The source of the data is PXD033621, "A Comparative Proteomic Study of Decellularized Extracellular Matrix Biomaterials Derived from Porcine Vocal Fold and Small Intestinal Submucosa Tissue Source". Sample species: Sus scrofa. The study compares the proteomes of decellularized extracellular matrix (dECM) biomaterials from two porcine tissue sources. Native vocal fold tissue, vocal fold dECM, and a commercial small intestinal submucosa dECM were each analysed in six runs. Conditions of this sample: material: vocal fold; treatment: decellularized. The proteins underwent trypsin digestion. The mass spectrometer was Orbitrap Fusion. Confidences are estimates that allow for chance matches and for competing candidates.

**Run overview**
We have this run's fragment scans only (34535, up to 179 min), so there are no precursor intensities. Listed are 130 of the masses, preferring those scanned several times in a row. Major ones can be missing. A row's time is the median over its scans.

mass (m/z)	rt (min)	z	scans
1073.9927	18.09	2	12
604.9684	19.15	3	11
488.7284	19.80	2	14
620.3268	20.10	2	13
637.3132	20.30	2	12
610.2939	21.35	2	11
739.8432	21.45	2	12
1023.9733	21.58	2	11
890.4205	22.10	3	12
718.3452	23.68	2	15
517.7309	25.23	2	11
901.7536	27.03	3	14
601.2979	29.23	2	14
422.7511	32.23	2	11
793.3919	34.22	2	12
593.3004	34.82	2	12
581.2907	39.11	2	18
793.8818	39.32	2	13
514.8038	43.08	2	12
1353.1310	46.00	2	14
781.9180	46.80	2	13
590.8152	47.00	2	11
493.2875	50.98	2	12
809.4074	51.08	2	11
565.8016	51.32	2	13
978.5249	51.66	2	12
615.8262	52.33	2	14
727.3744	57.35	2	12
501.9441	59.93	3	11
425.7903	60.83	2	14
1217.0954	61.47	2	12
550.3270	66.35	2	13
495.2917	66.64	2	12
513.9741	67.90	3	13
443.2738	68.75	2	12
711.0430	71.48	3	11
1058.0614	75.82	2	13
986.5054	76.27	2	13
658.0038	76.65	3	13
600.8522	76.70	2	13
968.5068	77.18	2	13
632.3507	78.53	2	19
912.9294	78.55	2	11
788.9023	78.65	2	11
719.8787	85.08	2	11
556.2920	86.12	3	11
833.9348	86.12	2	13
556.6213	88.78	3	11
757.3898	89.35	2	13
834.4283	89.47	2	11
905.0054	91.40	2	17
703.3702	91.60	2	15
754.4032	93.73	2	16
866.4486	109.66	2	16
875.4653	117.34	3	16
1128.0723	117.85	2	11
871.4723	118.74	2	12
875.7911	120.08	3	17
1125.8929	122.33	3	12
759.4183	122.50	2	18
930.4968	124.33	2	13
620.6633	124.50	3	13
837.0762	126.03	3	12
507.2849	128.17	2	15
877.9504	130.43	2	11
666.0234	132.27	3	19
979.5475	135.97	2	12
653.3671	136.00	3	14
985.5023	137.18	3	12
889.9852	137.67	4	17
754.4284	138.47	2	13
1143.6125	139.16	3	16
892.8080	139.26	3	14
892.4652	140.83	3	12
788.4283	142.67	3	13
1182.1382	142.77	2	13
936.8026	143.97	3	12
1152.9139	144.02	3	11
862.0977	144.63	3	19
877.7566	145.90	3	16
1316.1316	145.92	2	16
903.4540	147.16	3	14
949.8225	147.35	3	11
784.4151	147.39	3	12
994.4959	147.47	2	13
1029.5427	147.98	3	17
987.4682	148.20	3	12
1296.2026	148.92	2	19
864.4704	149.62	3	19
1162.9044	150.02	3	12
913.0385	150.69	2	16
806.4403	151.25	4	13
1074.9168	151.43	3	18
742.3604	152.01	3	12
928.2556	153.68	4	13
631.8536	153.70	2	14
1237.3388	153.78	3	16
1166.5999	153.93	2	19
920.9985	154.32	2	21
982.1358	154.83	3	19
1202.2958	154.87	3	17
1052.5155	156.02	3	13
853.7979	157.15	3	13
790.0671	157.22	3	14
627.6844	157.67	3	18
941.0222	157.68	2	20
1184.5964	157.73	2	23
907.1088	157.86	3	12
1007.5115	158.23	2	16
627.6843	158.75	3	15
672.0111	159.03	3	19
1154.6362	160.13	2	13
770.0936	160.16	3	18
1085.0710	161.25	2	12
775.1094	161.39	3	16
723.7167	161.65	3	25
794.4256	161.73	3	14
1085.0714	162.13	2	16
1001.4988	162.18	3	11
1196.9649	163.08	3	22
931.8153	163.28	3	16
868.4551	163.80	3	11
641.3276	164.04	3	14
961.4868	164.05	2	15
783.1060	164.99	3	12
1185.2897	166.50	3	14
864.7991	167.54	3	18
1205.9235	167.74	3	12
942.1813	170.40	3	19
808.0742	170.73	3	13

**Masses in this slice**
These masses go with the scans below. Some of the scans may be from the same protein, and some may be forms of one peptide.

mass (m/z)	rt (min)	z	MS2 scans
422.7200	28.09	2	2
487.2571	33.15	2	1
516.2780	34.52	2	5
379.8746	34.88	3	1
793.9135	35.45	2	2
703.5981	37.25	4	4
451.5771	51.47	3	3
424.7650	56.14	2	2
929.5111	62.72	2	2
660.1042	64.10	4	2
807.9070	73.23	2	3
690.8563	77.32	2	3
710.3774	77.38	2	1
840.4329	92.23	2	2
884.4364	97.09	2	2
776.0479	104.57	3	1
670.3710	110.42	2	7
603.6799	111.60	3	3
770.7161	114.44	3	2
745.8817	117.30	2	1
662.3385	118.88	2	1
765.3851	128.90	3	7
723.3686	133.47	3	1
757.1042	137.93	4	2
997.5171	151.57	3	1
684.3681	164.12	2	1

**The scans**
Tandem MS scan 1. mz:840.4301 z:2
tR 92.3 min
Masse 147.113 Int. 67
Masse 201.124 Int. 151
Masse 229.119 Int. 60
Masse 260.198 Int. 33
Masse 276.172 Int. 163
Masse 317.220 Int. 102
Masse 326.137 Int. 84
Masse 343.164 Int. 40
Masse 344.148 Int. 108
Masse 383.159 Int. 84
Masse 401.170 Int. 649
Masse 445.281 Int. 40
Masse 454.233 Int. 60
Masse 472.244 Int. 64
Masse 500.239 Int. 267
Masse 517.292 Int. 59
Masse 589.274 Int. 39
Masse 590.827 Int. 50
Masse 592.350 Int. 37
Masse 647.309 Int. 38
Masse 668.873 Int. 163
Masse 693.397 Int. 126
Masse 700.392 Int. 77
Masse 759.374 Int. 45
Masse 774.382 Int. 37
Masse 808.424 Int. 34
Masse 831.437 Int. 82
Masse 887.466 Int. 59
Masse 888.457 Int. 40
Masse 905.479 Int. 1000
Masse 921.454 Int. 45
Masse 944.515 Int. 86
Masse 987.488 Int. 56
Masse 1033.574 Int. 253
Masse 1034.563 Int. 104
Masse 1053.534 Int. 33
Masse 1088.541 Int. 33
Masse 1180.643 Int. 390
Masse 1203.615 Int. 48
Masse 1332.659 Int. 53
Explained peaks: 147.113 is y1, 260.198 is y2, 317.220 is y3, 445.281 is y4, 592.350 is y5, 693.397 is y6, 808.424 is y7, 905.479 is y8, 1033.574 is y9, 517.292 is y9++, 1180.643 is y10, 590.827 is y10++, 668.873 is y12++, 229.119 is b2, 344.148 is b3, 401.170 is b4, 500.239 is b5, 647.309 is b6, 987.488 is b9, 1088.541 is b10, 887.466 is y8-H2O, 888.457 is y8-NH3, 326.137 is b3-H2O, 383.159 is b4-H2O, 201.124 is a2, 472.244 is a5, 831.437 is precursor-H2O++, 276.172 is internal-FK
ID: (+27.99)-LSDGVFKPDTFQGLK [0.80] or LS(+27.99)DGVFKPDTFQGLK [0.05]
From: Proline and arginine rich end leucine rich repeat protein (PRELP, A0A8D0N186)

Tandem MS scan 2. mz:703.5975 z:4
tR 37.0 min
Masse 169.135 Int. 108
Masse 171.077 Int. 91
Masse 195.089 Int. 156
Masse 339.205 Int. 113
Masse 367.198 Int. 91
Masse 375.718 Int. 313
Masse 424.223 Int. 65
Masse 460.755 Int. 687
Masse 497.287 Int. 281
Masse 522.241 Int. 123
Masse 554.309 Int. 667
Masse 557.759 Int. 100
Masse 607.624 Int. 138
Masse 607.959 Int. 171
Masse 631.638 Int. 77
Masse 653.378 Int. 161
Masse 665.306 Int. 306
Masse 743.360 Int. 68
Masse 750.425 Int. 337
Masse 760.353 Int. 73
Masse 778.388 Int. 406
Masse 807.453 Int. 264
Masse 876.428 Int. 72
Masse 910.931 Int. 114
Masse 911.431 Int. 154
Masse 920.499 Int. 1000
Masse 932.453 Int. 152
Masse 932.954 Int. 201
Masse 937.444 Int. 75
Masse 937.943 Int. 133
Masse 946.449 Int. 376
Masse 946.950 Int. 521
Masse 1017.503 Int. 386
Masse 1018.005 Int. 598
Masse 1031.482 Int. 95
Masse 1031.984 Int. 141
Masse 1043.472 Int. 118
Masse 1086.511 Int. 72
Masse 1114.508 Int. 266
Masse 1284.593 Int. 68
Explained peaks: nothing assigned
ID: no reliable match

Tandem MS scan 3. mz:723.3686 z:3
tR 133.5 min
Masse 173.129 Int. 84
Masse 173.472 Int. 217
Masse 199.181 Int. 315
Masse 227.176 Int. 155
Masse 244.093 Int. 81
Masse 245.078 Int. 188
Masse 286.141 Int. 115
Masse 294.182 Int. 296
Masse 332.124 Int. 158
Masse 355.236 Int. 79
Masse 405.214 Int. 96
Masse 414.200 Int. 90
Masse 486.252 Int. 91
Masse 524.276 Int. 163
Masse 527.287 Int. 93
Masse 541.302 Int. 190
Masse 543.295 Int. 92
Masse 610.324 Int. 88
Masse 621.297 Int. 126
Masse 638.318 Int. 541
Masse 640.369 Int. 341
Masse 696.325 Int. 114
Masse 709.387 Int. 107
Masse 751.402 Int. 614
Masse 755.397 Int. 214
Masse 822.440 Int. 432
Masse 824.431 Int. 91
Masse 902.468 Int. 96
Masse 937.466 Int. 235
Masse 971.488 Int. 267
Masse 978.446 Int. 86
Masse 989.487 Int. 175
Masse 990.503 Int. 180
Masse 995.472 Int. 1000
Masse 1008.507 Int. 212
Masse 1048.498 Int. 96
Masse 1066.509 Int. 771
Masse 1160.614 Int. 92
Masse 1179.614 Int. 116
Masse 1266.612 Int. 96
Explained peaks: nothing assigned
ID: not identified

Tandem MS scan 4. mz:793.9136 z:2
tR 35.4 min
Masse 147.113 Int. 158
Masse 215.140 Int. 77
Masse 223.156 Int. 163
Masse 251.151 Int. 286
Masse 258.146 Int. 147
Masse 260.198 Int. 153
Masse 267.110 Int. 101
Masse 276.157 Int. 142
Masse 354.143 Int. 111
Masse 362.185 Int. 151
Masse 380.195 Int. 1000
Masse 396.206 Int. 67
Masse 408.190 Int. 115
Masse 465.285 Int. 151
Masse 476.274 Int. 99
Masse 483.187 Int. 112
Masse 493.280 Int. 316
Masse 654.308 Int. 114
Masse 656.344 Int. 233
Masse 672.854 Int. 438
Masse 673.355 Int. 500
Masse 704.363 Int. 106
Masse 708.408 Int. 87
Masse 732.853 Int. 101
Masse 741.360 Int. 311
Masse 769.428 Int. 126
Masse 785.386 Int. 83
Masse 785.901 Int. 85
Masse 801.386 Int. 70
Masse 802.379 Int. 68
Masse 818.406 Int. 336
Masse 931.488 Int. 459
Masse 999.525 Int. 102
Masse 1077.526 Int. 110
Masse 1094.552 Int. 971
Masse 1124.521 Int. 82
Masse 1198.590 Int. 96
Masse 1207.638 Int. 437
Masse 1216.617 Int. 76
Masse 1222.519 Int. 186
Explained peaks: 147.113 is y1, 276.157 is y2, 476.274 is y4, 704.363 is y6, 818.406 is y7, 931.488 is y8, 1094.552 is y9, 1207.638 is y10, 672.854 is y11++, 380.195 is b3, 493.280 is b4, 656.344 is b5, 769.428 is b6, 1198.590 is b10, 258.146 is y2-H2O, 1077.526 is y9-NH3, 362.185 is b3-H2O, 215.140 is a2, 465.285 is a4, 223.156 is internal-HL-CO, 251.151 is internal-HL, 267.110 is internal-EH, 673.355 is y11++ isotope
ID: LEHLYLNNNSIEK [0.99]
From: Proline and arginine rich end leucine rich repeat protein (PRELP, A0A8D0N186)

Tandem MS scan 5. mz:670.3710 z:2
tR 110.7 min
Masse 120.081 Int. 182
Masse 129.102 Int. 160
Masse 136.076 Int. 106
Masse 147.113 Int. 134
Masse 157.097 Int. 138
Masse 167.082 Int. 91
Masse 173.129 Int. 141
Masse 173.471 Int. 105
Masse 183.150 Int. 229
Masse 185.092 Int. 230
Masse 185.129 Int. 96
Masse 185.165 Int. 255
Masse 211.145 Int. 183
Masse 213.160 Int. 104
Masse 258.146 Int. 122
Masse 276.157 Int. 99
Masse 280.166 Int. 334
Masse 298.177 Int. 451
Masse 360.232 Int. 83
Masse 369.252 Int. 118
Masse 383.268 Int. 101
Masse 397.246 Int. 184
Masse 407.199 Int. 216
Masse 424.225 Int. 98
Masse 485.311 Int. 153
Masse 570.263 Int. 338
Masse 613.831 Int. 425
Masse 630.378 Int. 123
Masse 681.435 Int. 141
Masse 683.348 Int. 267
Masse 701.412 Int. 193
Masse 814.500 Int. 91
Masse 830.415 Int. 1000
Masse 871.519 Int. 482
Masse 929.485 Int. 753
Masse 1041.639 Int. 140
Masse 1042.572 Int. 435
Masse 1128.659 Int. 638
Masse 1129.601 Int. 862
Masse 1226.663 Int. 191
Explained peaks: 147.113 is y1, 276.157 is y2, 407.199 is y3, 570.263 is y4, 683.348 is y5, 830.415 is y6, 929.485 is y7, 1042.572 is y8, 1129.601 is y9, 1226.663 is y10, 613.831 is y10++, 211.145 is b2, 298.177 is b3, 129.102 is y1-H2O, 258.146 is y2-H2O, 280.166 is b3-H2O, 183.150 is a2, 157.097 is internal-PS-CO, 167.082 is internal-PS-H2O, 185.092 is internal-PS, 185.165 is internal-LV-CO, 213.160 is internal-LV, 360.232 is internal-LVF, 397.246 is internal-PSLV, 424.225 is internal-FLY, 120.081 is Imm-F, 136.076 is Imm-Y
ID: LPSLVFLYMEK [0.99]
From: Proline and arginine rich end leucine rich repeat protein (PRELP, A0A8D0N186)

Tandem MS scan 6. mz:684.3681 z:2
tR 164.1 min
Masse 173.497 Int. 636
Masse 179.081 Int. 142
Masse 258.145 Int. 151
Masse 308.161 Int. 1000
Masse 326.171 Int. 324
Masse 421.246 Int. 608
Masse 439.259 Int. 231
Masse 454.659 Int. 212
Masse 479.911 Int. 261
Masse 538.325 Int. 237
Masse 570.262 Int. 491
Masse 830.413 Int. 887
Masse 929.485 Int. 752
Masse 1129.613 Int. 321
Compared with scan 5, this peptide measures about 27.99 Da heavier. The peaks in common include scan 5's y4, y6, y7 and y9. Moved by the same mass: scan 5's b3 to 326.171.
Explained peaks: 570.262 is y4, 830.413 is y6, 929.485 is y7, 1129.613 is y9, 326.171 is b3, 439.259 is b4, 538.325 is b5, 258.145 is y2-H2O, 308.161 is b3-H2O, 421.246 is b4-H2O
ID: (+27.99)-LPSLVFLYMEK [0.90]
From: Proline and arginine rich end leucine rich repeat protein (PRELP, A0A8D0N186)

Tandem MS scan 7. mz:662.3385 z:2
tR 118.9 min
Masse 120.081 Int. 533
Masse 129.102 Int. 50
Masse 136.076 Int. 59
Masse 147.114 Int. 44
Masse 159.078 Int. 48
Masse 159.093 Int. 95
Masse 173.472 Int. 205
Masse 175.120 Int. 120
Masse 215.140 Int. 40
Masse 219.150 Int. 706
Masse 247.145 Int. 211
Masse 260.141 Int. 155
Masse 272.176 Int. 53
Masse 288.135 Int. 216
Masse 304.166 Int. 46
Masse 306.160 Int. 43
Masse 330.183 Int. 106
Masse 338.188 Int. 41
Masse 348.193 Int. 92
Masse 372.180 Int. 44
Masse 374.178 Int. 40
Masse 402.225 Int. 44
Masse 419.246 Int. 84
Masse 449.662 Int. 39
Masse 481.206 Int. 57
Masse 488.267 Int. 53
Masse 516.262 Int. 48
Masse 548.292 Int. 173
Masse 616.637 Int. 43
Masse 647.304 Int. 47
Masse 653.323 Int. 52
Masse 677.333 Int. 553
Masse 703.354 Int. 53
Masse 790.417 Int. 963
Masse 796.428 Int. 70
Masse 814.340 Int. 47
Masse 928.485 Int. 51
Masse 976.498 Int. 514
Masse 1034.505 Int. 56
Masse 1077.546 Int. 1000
Explained peaks: 175.120 is y1, 306.160 is y2, 419.246 is y3, 548.292 is y4, 677.333 is y5, 790.417 is y6, 976.498 is y7, 1077.546 is y8, 247.145 is b2, 348.193 is b3, 330.183 is b3-H2O, 516.262 is b4-H2O, 219.150 is a2, 260.141 is internal-TW-CO, 288.135 is internal-TW, 372.180 is internal-IEE, 374.178 is internal-EIM, 120.081 is Imm-F, 159.093 is Imm-W
ID: FVTWIEEIMR [0.99]
From: Plasminogen (PLG, P06867)

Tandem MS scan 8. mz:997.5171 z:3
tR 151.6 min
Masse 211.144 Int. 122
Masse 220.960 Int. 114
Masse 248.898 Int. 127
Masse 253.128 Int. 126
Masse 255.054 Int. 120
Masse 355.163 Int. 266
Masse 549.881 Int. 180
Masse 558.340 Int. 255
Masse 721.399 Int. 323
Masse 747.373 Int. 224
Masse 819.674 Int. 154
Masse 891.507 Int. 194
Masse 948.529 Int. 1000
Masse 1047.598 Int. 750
Explained peaks: 558.340 is y5, 721.399 is y6, 891.507 is y8, 948.529 is y9, 1047.598 is y10, 747.373 is b6, 211.144 is internal-PI, 355.163 is internal-PEQ
ID: LMEPIYLVEIQC(+58.01)PEQVVGGIYGVLNR [0.60]
From: Elongation factor 2 (A0A8D1M3L4), if the peptide is right

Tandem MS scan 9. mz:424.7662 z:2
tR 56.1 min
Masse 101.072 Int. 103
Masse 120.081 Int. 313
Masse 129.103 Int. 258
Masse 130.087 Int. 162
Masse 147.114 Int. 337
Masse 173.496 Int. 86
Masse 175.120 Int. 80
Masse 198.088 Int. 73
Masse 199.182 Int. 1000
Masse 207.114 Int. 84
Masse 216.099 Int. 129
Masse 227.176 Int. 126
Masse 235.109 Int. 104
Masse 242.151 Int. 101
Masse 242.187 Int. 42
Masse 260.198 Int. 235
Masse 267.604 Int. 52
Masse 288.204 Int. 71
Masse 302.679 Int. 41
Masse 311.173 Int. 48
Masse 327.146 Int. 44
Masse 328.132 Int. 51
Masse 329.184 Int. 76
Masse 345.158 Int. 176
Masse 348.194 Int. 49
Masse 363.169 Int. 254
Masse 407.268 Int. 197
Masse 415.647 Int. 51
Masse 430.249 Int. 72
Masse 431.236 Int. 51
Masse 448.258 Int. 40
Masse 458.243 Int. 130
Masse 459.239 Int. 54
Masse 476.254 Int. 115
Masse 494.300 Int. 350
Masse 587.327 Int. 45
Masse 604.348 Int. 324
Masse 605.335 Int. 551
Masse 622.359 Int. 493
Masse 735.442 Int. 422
Explained peaks: 147.114 is y1, 260.198 is y2, 407.268 is y3, 494.300 is y4, 622.359 is y5, 735.442 is y6, 227.176 is b2, 129.103 is y1-H2O, 130.087 is y1-NH3, 242.187 is y2-H2O, 604.348 is y5-H2O, 605.335 is y5-NH3, 302.679 is y5-H2O++, 199.182 is a2, 198.088 is internal-QS-H2O, 207.114 is internal-SF-CO, 216.099 is internal-QS, 235.109 is internal-SF, 242.151 is internal-LQ, 311.173 is internal-LQS-H2O, 329.184 is internal-LQS, 345.158 is internal-QSF-H2O, 348.194 is internal-SFL, 363.169 is internal-QSF, 476.254 is internal-LQSF, 101.072 is Imm-Q, 120.081 is Imm-F
ID: LLQSFLK [0.99]
From: Cell growth regulator with EF hand domain protein 1 (CGREF1, A0A8D1BDR3)

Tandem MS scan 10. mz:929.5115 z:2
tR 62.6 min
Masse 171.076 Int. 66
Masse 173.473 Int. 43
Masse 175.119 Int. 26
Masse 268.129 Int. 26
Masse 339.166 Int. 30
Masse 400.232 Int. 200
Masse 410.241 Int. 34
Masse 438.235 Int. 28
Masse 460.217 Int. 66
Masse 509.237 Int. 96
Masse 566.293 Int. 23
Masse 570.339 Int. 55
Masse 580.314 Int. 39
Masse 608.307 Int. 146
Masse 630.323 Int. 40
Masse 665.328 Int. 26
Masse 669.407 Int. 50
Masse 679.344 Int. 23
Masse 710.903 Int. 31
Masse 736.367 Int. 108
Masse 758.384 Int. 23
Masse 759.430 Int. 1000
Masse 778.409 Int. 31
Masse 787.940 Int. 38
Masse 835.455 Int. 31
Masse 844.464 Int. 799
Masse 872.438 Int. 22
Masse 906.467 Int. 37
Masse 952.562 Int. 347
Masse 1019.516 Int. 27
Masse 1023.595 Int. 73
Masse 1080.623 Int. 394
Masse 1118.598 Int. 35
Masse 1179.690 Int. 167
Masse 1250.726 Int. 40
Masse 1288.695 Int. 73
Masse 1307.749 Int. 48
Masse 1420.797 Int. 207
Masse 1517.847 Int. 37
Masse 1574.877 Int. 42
Explained peaks: nothing assigned
ID: no reliable match

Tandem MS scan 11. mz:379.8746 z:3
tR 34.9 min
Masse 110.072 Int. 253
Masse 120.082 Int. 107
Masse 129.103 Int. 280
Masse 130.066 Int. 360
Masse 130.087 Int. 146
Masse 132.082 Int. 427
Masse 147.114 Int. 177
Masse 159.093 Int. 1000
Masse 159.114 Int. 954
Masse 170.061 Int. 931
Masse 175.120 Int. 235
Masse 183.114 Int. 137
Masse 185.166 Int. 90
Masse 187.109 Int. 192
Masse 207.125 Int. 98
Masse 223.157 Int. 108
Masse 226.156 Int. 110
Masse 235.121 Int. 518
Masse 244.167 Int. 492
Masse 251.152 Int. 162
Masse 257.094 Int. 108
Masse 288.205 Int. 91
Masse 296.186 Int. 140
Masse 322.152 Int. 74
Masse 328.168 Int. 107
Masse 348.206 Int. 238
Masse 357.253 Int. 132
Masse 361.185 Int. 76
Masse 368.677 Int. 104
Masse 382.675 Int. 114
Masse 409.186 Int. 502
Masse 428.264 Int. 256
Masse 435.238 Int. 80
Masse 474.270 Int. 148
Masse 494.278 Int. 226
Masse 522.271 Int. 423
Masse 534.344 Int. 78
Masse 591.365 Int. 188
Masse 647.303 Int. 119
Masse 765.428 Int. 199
Explained peaks: 147.114 is y1, 244.167 is y2, 357.253 is y3, 591.365 is y5, 296.186 is y5++, 765.428 is y7, 129.103 is y1-H2O, 130.087 is y1-NH3, 226.156 is y2-H2O, 322.152 is internal-SPH, 348.206 is internal-PHI, 409.186 is internal-SSPH, 435.238 is internal-SPHI, 110.072 is Imm-H, 159.093 is Imm-W
ID: WSVSSPHIPK [0.99]
From: Plasminogen (PLG, P06867)

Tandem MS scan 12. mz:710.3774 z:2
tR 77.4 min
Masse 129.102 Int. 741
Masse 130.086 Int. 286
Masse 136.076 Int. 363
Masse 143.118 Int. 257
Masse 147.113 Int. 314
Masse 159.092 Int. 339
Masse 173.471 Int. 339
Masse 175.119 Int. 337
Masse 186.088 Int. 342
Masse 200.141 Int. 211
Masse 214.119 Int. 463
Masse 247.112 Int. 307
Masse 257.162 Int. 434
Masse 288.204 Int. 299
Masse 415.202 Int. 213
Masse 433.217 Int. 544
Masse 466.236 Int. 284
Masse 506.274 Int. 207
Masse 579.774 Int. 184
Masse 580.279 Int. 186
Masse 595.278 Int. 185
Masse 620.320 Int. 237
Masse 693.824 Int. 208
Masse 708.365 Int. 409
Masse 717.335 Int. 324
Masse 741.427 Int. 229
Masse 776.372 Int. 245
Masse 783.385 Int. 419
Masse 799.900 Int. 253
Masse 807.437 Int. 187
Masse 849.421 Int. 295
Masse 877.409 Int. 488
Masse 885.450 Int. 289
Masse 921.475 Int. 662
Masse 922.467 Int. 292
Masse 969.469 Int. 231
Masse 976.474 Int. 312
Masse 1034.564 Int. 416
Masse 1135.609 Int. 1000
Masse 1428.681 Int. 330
Explained peaks: 147.113 is y1, 466.236 is y4, 595.278 is y5, 708.365 is y6, 807.437 is y7, 921.475 is y8, 1034.564 is y9, 1135.609 is y10, 186.088 is b3, 129.102 is y1-H2O, 130.086 is y1-NH3
ID: GAGVTLNVLEMTSK [0.99]
From: glucuronosyltransferase (UGT1A6, A0A8D2A0Q9)

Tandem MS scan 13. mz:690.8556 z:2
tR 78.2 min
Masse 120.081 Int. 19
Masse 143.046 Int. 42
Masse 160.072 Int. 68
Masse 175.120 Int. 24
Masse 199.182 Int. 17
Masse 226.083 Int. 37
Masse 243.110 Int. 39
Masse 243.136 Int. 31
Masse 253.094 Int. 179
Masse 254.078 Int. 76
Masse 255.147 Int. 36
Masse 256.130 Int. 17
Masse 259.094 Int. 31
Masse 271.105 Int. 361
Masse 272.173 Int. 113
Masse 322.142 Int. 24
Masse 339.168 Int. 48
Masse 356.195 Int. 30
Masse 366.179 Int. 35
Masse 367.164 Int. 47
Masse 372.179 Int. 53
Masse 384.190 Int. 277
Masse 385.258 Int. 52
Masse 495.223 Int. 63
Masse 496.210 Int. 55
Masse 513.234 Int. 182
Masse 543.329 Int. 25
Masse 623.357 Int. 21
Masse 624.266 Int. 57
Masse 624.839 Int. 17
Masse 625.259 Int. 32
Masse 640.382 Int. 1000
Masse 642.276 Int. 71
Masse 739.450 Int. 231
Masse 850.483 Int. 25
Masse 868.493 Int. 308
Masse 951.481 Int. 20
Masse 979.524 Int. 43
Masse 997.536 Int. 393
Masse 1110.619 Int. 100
Explained peaks: 175.120 is y1, 272.173 is y2, 385.258 is y3, 543.329 is y5, 640.382 is y6, 739.450 is y7, 868.493 is y8, 997.536 is y9, 1110.619 is y10, 143.046 is b1, 271.105 is b2, 384.190 is b3, 513.234 is b4, 642.276 is b5, 255.147 is y2-NH3, 623.357 is y6-NH3, 850.483 is y8-H2O, 979.524 is y9-H2O, 253.094 is b2-H2O, 254.078 is b2-NH3, 366.179 is b3-H2O, 367.164 is b3-NH3, 495.223 is b4-H2O, 496.210 is b4-NH3, 624.266 is b5-H2O, 243.110 is a2, 356.195 is a3, 243.136 is internal-LE, 256.130 is internal-PSA, 259.094 is internal-EE, 372.179 is internal-LEE
ID: (+27.99)-NQLEEVPSALPR [0.60]
From: Proline and arginine rich end leucine rich repeat protein (PRELP, A0A8D0N186), if the peptide is right

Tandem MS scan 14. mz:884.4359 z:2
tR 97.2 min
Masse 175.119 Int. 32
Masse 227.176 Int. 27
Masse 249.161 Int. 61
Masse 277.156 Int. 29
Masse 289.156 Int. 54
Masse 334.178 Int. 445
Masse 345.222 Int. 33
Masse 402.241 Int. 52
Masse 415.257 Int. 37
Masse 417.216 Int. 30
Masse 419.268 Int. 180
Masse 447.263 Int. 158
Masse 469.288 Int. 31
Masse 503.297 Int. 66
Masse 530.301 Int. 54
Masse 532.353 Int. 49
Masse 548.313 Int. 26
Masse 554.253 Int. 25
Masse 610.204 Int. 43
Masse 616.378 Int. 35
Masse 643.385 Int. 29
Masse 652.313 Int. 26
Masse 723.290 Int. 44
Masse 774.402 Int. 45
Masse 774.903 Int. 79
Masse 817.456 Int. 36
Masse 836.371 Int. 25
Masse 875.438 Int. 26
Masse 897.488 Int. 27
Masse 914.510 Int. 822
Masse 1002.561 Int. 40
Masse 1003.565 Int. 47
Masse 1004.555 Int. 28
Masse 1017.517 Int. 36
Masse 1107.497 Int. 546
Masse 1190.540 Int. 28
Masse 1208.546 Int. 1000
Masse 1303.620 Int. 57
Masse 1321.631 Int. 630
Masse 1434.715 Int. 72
Explained peaks: nothing assigned
ID: not identified

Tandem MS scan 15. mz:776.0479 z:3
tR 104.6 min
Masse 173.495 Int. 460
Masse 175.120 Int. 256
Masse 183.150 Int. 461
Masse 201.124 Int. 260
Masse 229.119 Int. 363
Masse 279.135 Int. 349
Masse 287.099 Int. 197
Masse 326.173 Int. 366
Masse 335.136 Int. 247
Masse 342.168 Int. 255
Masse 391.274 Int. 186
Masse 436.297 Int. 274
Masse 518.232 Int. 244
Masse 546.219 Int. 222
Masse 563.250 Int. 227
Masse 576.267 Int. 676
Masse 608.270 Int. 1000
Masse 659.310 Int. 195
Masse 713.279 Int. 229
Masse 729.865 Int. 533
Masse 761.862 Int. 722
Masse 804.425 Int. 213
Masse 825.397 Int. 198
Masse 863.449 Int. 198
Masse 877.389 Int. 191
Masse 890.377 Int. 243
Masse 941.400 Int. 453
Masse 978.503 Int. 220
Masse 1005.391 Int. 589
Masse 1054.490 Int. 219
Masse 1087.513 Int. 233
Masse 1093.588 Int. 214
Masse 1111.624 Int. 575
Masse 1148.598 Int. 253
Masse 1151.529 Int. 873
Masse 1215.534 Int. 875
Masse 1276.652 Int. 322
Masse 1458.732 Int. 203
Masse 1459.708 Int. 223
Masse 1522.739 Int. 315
Explained peaks: 175.120 is y1, 890.377 is y6, 1005.391 is y7, 1215.534 is y9, 608.270 is y9++, 1522.739 is y12, 761.862 is y12++, 229.119 is b2, 563.250 is b5, 804.425 is b7, 1111.624 is b10, 713.279 is y5-CH4SO, 1151.529 is y9-CH4SO, 576.267 is y9-CH4SO++, 729.865 is y12-CH4SO++, 546.219 is b5-NH3, 659.310 is b6-NH3, 201.124 is a2, 287.099 is internal-DGN, 326.173 is internal-PLD, 335.136 is internal-GNY, 436.297 is internal-LKPP
ID: LDGNYLKPPIPLDLM(+15.99)M(+15.99)C(+58.01)FR [0.90]
From: Proline and arginine rich end leucine rich repeat protein (PRELP, A0A8D0N186)

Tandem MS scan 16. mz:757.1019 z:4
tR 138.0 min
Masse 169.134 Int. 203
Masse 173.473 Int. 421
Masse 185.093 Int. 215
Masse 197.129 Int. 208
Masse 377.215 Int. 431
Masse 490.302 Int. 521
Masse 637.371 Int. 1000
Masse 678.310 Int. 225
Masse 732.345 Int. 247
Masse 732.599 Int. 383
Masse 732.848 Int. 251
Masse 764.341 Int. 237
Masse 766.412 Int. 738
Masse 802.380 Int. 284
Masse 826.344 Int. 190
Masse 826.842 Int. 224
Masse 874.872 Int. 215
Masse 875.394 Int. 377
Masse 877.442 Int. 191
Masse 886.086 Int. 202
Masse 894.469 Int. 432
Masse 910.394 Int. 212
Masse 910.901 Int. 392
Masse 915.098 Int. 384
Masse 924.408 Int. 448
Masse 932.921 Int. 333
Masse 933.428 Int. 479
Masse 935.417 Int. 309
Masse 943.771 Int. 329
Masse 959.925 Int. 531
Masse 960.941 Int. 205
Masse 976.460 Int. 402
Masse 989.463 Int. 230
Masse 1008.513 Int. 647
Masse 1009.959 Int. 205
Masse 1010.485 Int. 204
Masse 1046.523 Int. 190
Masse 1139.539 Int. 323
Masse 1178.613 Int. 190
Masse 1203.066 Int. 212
Explained peaks: nothing assigned
ID: unassigned

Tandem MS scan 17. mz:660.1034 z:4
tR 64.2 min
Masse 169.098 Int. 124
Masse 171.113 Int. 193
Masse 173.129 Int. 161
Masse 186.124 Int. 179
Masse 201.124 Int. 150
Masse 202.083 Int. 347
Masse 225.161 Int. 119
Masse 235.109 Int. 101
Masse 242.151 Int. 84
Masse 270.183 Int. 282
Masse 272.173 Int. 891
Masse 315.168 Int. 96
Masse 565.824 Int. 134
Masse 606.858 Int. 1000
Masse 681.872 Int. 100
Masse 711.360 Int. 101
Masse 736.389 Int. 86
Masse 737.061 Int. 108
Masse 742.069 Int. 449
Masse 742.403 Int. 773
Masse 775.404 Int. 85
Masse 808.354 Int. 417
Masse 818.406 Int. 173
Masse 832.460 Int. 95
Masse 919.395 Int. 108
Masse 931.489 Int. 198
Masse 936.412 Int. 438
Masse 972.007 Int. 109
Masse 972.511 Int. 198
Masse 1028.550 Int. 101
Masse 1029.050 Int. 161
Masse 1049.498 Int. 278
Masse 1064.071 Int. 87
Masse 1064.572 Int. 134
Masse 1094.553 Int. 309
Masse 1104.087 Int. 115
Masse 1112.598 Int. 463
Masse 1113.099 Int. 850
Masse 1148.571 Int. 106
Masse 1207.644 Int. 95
Against scan 4, the neutral mass is about 1050.57 Da heavier. Shared peaks include scan 4's y7, y8, y9 and y10.
Explained peaks: 818.406 is y7, 931.489 is y8, 1094.553 is y9, 1207.644 is y10, 972.007 is y16++, 1028.550 is y17++, 1064.071 is y18++, 1112.598 is y19++, 742.069 is y19+++, 201.124 is b2, 315.168 is b3, 1104.087 is y19-NH3++, 173.129 is a2, 742.403 is y19+++ isotope, 972.511 is y16++ isotope, 1029.050 is y17++ isotope, 1064.572 is y18++ isotope, 1113.099 is y19++ isotope
ID: ISNVPAINNKLEHLYLNNNSIEK [0.90]
From: Proline and arginine rich end leucine rich repeat protein (PRELP, A0A8D0N186)

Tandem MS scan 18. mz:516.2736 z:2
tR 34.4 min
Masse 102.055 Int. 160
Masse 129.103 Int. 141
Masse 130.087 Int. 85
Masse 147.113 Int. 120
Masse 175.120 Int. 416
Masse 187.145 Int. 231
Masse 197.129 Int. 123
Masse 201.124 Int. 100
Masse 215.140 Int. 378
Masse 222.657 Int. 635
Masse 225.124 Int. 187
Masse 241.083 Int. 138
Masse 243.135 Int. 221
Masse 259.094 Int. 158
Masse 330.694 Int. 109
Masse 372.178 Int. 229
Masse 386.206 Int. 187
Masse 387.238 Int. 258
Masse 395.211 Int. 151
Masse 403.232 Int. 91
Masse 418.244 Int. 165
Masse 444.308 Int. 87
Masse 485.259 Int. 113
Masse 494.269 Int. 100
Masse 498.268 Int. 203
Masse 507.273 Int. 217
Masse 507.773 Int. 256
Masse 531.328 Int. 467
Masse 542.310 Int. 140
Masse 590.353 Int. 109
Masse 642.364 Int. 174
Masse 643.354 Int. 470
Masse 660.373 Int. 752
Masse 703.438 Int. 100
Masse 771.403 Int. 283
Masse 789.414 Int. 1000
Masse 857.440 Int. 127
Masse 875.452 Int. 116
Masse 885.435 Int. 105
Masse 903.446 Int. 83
Explained peaks: 175.120 is y1, 403.232 is y3, 531.328 is y4, 660.373 is y5, 789.414 is y6, 395.211 is y6++, 243.135 is b2, 372.178 is b3, 386.206 is y3-NH3, 642.364 is y5-H2O, 771.403 is y6-H2O, 225.124 is b2-H2O, 102.055 is a1, 215.140 is a2, 507.273 is precursor-H2O++, 241.083 is internal-EE-H2O, 259.094 is internal-EE, 507.773 is precursor-H2O++ isotope
ID: ELEEKLDR [0.98]
From: Janus kinase and microtubule interacting protein 3 (JAKMIP3, A0A287BAD0)

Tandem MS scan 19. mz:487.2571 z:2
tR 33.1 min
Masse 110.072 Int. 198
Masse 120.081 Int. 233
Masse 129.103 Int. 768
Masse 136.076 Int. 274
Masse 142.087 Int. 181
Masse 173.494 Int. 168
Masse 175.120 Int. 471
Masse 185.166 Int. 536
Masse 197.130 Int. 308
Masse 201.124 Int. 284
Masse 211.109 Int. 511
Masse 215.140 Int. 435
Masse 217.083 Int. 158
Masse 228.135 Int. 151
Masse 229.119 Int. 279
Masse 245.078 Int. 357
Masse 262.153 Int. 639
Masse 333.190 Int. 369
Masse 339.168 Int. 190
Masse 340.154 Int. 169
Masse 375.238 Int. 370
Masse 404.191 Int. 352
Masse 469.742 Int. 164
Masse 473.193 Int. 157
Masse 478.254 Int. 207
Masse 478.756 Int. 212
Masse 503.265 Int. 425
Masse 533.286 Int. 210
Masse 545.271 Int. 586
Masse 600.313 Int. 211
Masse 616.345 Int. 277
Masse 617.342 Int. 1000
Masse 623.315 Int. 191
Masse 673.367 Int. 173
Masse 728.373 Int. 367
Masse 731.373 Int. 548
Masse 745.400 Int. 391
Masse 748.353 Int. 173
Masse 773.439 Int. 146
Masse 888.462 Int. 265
Explained peaks: 175.120 is y1, 262.153 is y2, 375.238 is y3, 617.342 is y5, 745.400 is y6, 142.087 is b1, 229.119 is b2, 600.313 is y5-NH3, 728.373 is y6-NH3, 211.109 is b2-H2O, 339.168 is b3-H2O, 340.154 is b3-NH3, 201.124 is a2, 478.254 is precursor-H2O++, 478.756 is precursor-H2O++ isotope
ID: (+27.99)-LSQNQISR [0.80]
From: Proline and arginine rich end leucine rich repeat protein (PRELP, A0A8D0N186), if the peptide is right

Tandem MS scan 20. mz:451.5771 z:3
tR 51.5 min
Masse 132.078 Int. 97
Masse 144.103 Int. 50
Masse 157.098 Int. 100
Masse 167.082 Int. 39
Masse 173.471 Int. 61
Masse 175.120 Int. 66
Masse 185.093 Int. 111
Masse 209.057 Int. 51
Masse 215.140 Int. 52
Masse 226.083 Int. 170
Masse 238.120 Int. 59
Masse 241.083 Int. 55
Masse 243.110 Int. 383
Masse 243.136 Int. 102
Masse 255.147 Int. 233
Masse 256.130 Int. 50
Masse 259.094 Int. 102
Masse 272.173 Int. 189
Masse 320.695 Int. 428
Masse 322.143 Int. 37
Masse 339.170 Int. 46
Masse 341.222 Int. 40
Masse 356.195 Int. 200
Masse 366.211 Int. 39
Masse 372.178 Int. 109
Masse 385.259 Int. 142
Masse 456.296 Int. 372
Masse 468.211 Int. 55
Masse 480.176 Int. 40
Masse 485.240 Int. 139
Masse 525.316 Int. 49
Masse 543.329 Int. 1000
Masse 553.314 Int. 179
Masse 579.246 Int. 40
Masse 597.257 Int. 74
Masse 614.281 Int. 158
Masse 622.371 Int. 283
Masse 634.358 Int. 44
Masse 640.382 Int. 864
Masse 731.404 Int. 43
Explained peaks: 175.120 is y1, 272.173 is y2, 385.259 is y3, 456.296 is y4, 543.329 is y5, 640.382 is y6, 320.695 is y6++, 243.110 is b2, 356.195 is b3, 485.240 is b4, 614.281 is b5, 255.147 is y2-NH3, 525.316 is y5-H2O, 622.371 is y6-H2O, 226.083 is b2-NH3, 339.170 is b3-NH3, 468.211 is b4-NH3, 597.257 is b5-NH3, 157.098 is internal-PS-CO, 167.082 is internal-PS-H2O, 185.093 is internal-PS, 215.140 is internal-LE-CO, 238.120 is internal-PSA-H2O, 241.083 is internal-EE-H2O, 243.136 is internal-LE, 256.130 is internal-PSA, 259.094 is internal-EE, 372.178 is internal-LEE
ID: NQLEEVPSALPR [0.99]
From: Proline and arginine rich end leucine rich repeat protein (PRELP, A0A8D0N186)

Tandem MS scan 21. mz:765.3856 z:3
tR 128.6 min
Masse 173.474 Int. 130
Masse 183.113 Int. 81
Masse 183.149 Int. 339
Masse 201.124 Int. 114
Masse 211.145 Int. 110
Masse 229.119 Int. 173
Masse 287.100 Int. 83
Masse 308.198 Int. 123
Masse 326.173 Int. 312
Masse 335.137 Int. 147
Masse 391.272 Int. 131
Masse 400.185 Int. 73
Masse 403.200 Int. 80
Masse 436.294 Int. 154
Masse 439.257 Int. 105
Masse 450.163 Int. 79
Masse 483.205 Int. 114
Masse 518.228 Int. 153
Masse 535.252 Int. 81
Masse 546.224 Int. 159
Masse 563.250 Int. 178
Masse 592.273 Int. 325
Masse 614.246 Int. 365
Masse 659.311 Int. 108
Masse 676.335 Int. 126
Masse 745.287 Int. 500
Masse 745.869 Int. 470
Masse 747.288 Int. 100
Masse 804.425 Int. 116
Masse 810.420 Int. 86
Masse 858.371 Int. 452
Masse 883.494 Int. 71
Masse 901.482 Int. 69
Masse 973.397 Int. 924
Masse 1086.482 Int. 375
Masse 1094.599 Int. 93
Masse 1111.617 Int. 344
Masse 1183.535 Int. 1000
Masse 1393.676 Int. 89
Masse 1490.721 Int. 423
Relative to scan 15, the neutral mass is about 31.99 Da lighter. Shared peaks include scan 15's b2, b5, b7 and b10. Moved by the same mass, divided by the ion's charge: that scan's y6 to 858.371, y7 to 973.397, y9 to 1183.535, y9++ to 592.273, y12 to 1490.721.
Explained peaks: 483.205 is y3, 614.246 is y4, 745.287 is y5, 858.371 is y6, 973.397 is y7, 1086.482 is y8, 1183.535 is y9, 592.273 is y9++, 1393.676 is y11, 1490.721 is y12, 745.869 is y12++, 229.119 is b2, 400.185 is b4, 563.250 is b5, 676.335 is b6, 804.425 is b7, 901.482 is b8, 1111.617 is b10, 546.224 is b5-NH3, 659.311 is b6-NH3, 1094.599 is b10-NH3, 201.124 is a2, 535.252 is a5, 183.149 is internal-PI-CO, 211.145 is internal-PI, 287.100 is internal-DGN, 308.198 is internal-PPI, 326.173 is internal-PLD, 335.137 is internal-GNY, 436.294 is internal-LKPP, 439.257 is internal-IPLD, 450.163 is internal-DGNY
ID: LDGNYLKPPIPLDLMMC(+58.01)FR [0.99]
From: Proline and arginine rich end leucine rich repeat protein (PRELP, A0A8D0N186)

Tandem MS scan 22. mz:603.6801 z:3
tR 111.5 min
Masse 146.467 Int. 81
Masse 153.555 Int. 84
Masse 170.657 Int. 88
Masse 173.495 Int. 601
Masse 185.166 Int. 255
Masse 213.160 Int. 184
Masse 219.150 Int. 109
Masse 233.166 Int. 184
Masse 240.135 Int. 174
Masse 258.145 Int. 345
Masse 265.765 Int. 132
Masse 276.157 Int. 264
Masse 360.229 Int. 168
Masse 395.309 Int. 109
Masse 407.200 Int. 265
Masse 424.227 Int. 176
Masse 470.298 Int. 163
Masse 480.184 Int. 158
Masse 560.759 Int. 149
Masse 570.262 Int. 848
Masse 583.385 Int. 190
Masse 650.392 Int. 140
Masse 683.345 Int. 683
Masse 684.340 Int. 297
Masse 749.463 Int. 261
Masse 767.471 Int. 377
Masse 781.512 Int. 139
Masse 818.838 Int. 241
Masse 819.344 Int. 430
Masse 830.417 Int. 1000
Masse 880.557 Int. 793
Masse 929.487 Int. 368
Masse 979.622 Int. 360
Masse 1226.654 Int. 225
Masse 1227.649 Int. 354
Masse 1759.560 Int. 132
Relative to scan 5, the neutral mass is about 469.29 Da heavier. Recurring here: that scan's y2, y3, y4, y5, y6, y7 and y10. Moved by the same mass: that scan's b3 to 767.471 (b7 here).
Explained peaks: 276.157 is y2, 407.200 is y3, 570.262 is y4, 683.345 is y5, 830.417 is y6, 929.487 is y7, 1226.654 is y10, 213.160 is b2, 470.298 is b4, 583.385 is b5, 767.471 is b7, 880.557 is b8, 979.622 is b9, 258.145 is y2-H2O, 749.463 is b7-H2O, 185.166 is a2, 360.229 is internal-LVF, 424.227 is internal-FLY
ID: VLEKLPSLVFLYMEK [0.99]
From: Proline and arginine rich end leucine rich repeat protein (PRELP, A0A8D0N186)

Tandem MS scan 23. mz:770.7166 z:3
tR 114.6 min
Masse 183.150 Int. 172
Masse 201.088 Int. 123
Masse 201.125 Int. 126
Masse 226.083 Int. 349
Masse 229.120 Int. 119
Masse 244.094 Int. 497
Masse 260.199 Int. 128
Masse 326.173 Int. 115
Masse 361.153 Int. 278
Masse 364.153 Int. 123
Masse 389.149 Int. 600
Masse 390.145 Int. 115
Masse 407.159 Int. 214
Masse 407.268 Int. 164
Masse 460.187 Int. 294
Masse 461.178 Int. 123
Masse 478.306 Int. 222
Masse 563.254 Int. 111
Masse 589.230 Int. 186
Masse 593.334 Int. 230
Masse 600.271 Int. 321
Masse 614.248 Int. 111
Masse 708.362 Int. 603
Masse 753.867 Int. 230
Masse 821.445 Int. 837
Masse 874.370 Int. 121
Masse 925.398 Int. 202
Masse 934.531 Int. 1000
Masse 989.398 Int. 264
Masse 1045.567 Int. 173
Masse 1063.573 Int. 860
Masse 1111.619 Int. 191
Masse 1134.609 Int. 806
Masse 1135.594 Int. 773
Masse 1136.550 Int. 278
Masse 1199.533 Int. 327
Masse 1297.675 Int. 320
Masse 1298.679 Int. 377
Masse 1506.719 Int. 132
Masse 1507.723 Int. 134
Against scan 15, the neutral mass is about 15.99 Da lighter. The peaks in common include scan 15's b2, b5 and b10. Shifted by that mass, divided by the ion's charge: that scan's y6 to 874.370, y7 to 989.398, y9 to 1199.533, y9++ to 600.271, y12 to 1506.719.
Explained peaks: 614.248 is y4, 874.370 is y6, 989.398 is y7, 1199.533 is y9, 600.271 is y9++, 1506.719 is y12, 753.867 is y12++, 229.120 is b2, 563.254 is b5, 1111.619 is b10, 925.398 is y7-CH4SO, 201.125 is a2, 1507.723 is y12 isotope
ID: LDGNYLKPPIPLDLM(+15.99)MC(+58.01)FR [0.85]
From: Proline and arginine rich end leucine rich repeat protein (PRELP, A0A8D0N186)
Probable co-eluting peptide: ENYAELLDDAFLK/2 at m/z 770.88, with 244.094 is b2, 260.199 is y2, 407.159 is b3, 407.268 is y3, 478.306 is y4, 593.334 is y5, 708.362 is y6, 821.445 is y7, 934.531 is y8, 1063.573 is y9, 1134.609 is y10, 1297.675 is y11

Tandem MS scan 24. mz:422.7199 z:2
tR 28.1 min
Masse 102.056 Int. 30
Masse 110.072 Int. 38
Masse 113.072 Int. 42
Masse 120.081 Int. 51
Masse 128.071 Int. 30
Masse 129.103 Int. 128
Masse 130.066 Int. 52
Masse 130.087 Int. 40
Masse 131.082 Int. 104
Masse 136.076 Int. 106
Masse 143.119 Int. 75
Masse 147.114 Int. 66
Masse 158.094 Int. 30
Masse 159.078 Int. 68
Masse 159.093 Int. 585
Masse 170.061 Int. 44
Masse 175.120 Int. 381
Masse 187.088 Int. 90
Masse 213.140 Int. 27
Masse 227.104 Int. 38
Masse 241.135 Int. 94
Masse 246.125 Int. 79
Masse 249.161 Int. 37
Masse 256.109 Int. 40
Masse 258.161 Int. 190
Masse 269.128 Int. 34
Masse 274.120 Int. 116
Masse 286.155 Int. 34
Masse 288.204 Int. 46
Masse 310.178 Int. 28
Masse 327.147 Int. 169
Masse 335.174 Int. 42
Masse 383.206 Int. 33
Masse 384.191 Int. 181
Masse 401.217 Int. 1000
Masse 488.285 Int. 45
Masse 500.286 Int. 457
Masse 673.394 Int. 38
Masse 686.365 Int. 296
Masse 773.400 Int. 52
Explained peaks: 175.120 is y1, 401.217 is y3, 500.286 is y4, 686.365 is y5, 773.400 is y6, 159.078 is b2, 158.094 is y1-NH3, 286.155 is y2-H2O, 383.206 is y3-H2O, 384.191 is y3-NH3, 335.174 is y5-NH3++, 327.147 is b3-H2O, 131.082 is a2, 227.104 is internal-PE, 246.125 is internal-SW-CO, 256.109 is internal-SW-H2O, 274.120 is internal-SW, 102.056 is Imm-E, 159.093 is Imm-W
ID: ASWVPER [0.99]
From: Ig-like domain-containing protein (A0A8W4FHY5)

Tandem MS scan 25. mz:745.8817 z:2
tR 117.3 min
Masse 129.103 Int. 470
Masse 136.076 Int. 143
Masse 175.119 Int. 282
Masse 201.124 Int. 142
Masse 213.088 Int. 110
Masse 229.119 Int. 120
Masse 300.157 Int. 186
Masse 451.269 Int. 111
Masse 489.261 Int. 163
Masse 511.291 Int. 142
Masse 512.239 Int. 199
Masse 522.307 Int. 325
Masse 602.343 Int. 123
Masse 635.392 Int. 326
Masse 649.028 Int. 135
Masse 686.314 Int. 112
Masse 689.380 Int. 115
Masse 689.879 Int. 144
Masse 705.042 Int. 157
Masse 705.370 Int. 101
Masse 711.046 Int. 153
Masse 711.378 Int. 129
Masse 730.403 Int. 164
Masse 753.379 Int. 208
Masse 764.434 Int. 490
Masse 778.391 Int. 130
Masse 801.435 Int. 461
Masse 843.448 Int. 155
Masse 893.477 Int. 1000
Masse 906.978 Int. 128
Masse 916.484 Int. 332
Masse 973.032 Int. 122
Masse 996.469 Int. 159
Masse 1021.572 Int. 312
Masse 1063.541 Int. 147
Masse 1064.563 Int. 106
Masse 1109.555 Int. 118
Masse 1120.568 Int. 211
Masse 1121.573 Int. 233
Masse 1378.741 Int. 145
Explained peaks: 175.119 is y1, 489.261 is y3, 602.343 is y4, 730.403 is y5, 916.484 is y6, 1063.541 is y7, 1120.568 is y8, 229.119 is b2, 300.157 is b3, 201.124 is a2, 1121.573 is y8 isotope
ID: LDAAGFWQIWQR [0.99]
From: Secretagogin (SCGN, Q06A97)

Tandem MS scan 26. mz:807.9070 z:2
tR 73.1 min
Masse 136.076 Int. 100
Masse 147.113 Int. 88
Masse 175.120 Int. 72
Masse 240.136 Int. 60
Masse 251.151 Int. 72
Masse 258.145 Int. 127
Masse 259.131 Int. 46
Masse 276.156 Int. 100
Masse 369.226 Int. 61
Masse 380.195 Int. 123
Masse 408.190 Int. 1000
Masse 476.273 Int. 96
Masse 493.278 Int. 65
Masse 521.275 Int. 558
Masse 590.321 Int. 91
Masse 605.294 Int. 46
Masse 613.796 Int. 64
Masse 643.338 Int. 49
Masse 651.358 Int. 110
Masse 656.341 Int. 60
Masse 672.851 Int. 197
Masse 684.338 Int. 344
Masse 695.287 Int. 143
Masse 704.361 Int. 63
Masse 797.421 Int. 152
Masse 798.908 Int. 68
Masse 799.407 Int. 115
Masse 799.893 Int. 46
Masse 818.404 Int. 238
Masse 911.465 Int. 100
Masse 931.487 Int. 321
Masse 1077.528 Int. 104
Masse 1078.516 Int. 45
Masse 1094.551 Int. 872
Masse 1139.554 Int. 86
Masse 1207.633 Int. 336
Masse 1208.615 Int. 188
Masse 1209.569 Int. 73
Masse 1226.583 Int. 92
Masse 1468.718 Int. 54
Against scan 4, the neutral mass is about 27.99 Da heavier. Recurring here: that scan's y2, y4, y6, y7, y8, y9, y10 and y11++. Shifted by that mass: scan 4's b3 to 408.190, b4 to 521.275, b5 to 684.338, b6 to 797.421, b10 to 1226.583.
Explained peaks: 147.113 is y1, 276.156 is y2, 476.273 is y4, 590.321 is y5, 704.361 is y6, 818.404 is y7, 931.487 is y8, 1094.551 is y9, 1207.633 is y10, 672.851 is y11++, 408.190 is b3, 521.275 is b4, 684.338 is b5, 797.421 is b6, 911.465 is b7, 1139.554 is b9, 1226.583 is b10, 613.796 is b10++, 1468.718 is b12, 258.145 is y2-H2O, 259.131 is y2-NH3, 1077.528 is y9-NH3, 1209.569 is b10-NH3, 380.195 is a3, 493.278 is a4, 656.341 is a5, 798.908 is precursor-H2O++, 799.407 is precursor-NH3++, 251.151 is internal-HL, 136.076 is Imm-Y
ID: (+27.99)-LEHLYLNNNSIEK [0.90]
From: Proline and arginine rich end leucine rich repeat protein (PRELP, A0A8D0N186)

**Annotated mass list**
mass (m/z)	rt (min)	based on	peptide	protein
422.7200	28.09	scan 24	ASWVPER	Ig-like domain-containing protein (A0A8W4FHY5)
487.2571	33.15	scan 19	(+27.99)-LSQNQISR (uncertain)	PRELP, if the peptide is right
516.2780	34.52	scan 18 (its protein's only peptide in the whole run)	ELEEKLDR	JAKMIP3 (rests on one peptide)
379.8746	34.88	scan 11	WSVSSPHIPK	PLG
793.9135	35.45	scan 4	LEHLYLNNNSIEK	PRELP
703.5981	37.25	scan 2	not assigned	-
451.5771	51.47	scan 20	NQLEEVPSALPR	PRELP
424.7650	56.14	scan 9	LLQSFLK	CGREF1
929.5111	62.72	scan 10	not assigned	-
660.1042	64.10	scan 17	ISNVPAINNKLEHLYLNNNSIEK	PRELP
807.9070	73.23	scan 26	(+27.99)-LEHLYLNNNSIEK	PRELP
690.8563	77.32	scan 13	(+27.99)-NQLEEVPSALPR (uncertain)	PRELP, if the peptide is right
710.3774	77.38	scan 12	GAGVTLNVLEMTSK	UGT1A6
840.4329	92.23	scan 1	(+27.99)-LSDGVFKPDTFQGLK (site uncertain)	PRELP
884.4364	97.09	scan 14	not assigned	-
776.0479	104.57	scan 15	LDGNYLKPPIPLDLM(+15.99)M(+15.99)C(+58.01)FR	PRELP
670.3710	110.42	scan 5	LPSLVFLYMEK	PRELP
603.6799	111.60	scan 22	VLEKLPSLVFLYMEK	PRELP
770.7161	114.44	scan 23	LDGNYLKPPIPLDLM(+15.99)MC(+58.01)FR	PRELP
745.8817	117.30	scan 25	LDAAGFWQIWQR	SCGN
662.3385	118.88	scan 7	FVTWIEEIMR	PLG
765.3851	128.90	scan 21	LDGNYLKPPIPLDLMMC(+58.01)FR	PRELP
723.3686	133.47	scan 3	not assigned	-
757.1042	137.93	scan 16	not assigned	-
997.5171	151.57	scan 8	LMEPIYLVEIQC(+58.01)PEQVVGGIYGVLNR (uncertain)	Elongation factor 2 (A0A8D1M3L4), if the peptide is right
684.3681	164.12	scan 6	(+27.99)-LPSLVFLYMEK	PRELP

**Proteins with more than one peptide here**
- Scans 1, 4, 5, 6, 15, 17, 20, 21, 22, 23 and 26: 7 peptides of Proline and arginine rich end leucine rich repeat protein (PRELP, A0A8D0N186). These scans cover residues 187-213, 249-263, 345-367 and 399-417 of its 424 residues. Scans 13 and 19 may belong here too.
- Scans 7 and 11: 2 peptides of Plasminogen (PLG, P06867). These scans cover residues 127-136 and 798-807 of its 809 residues.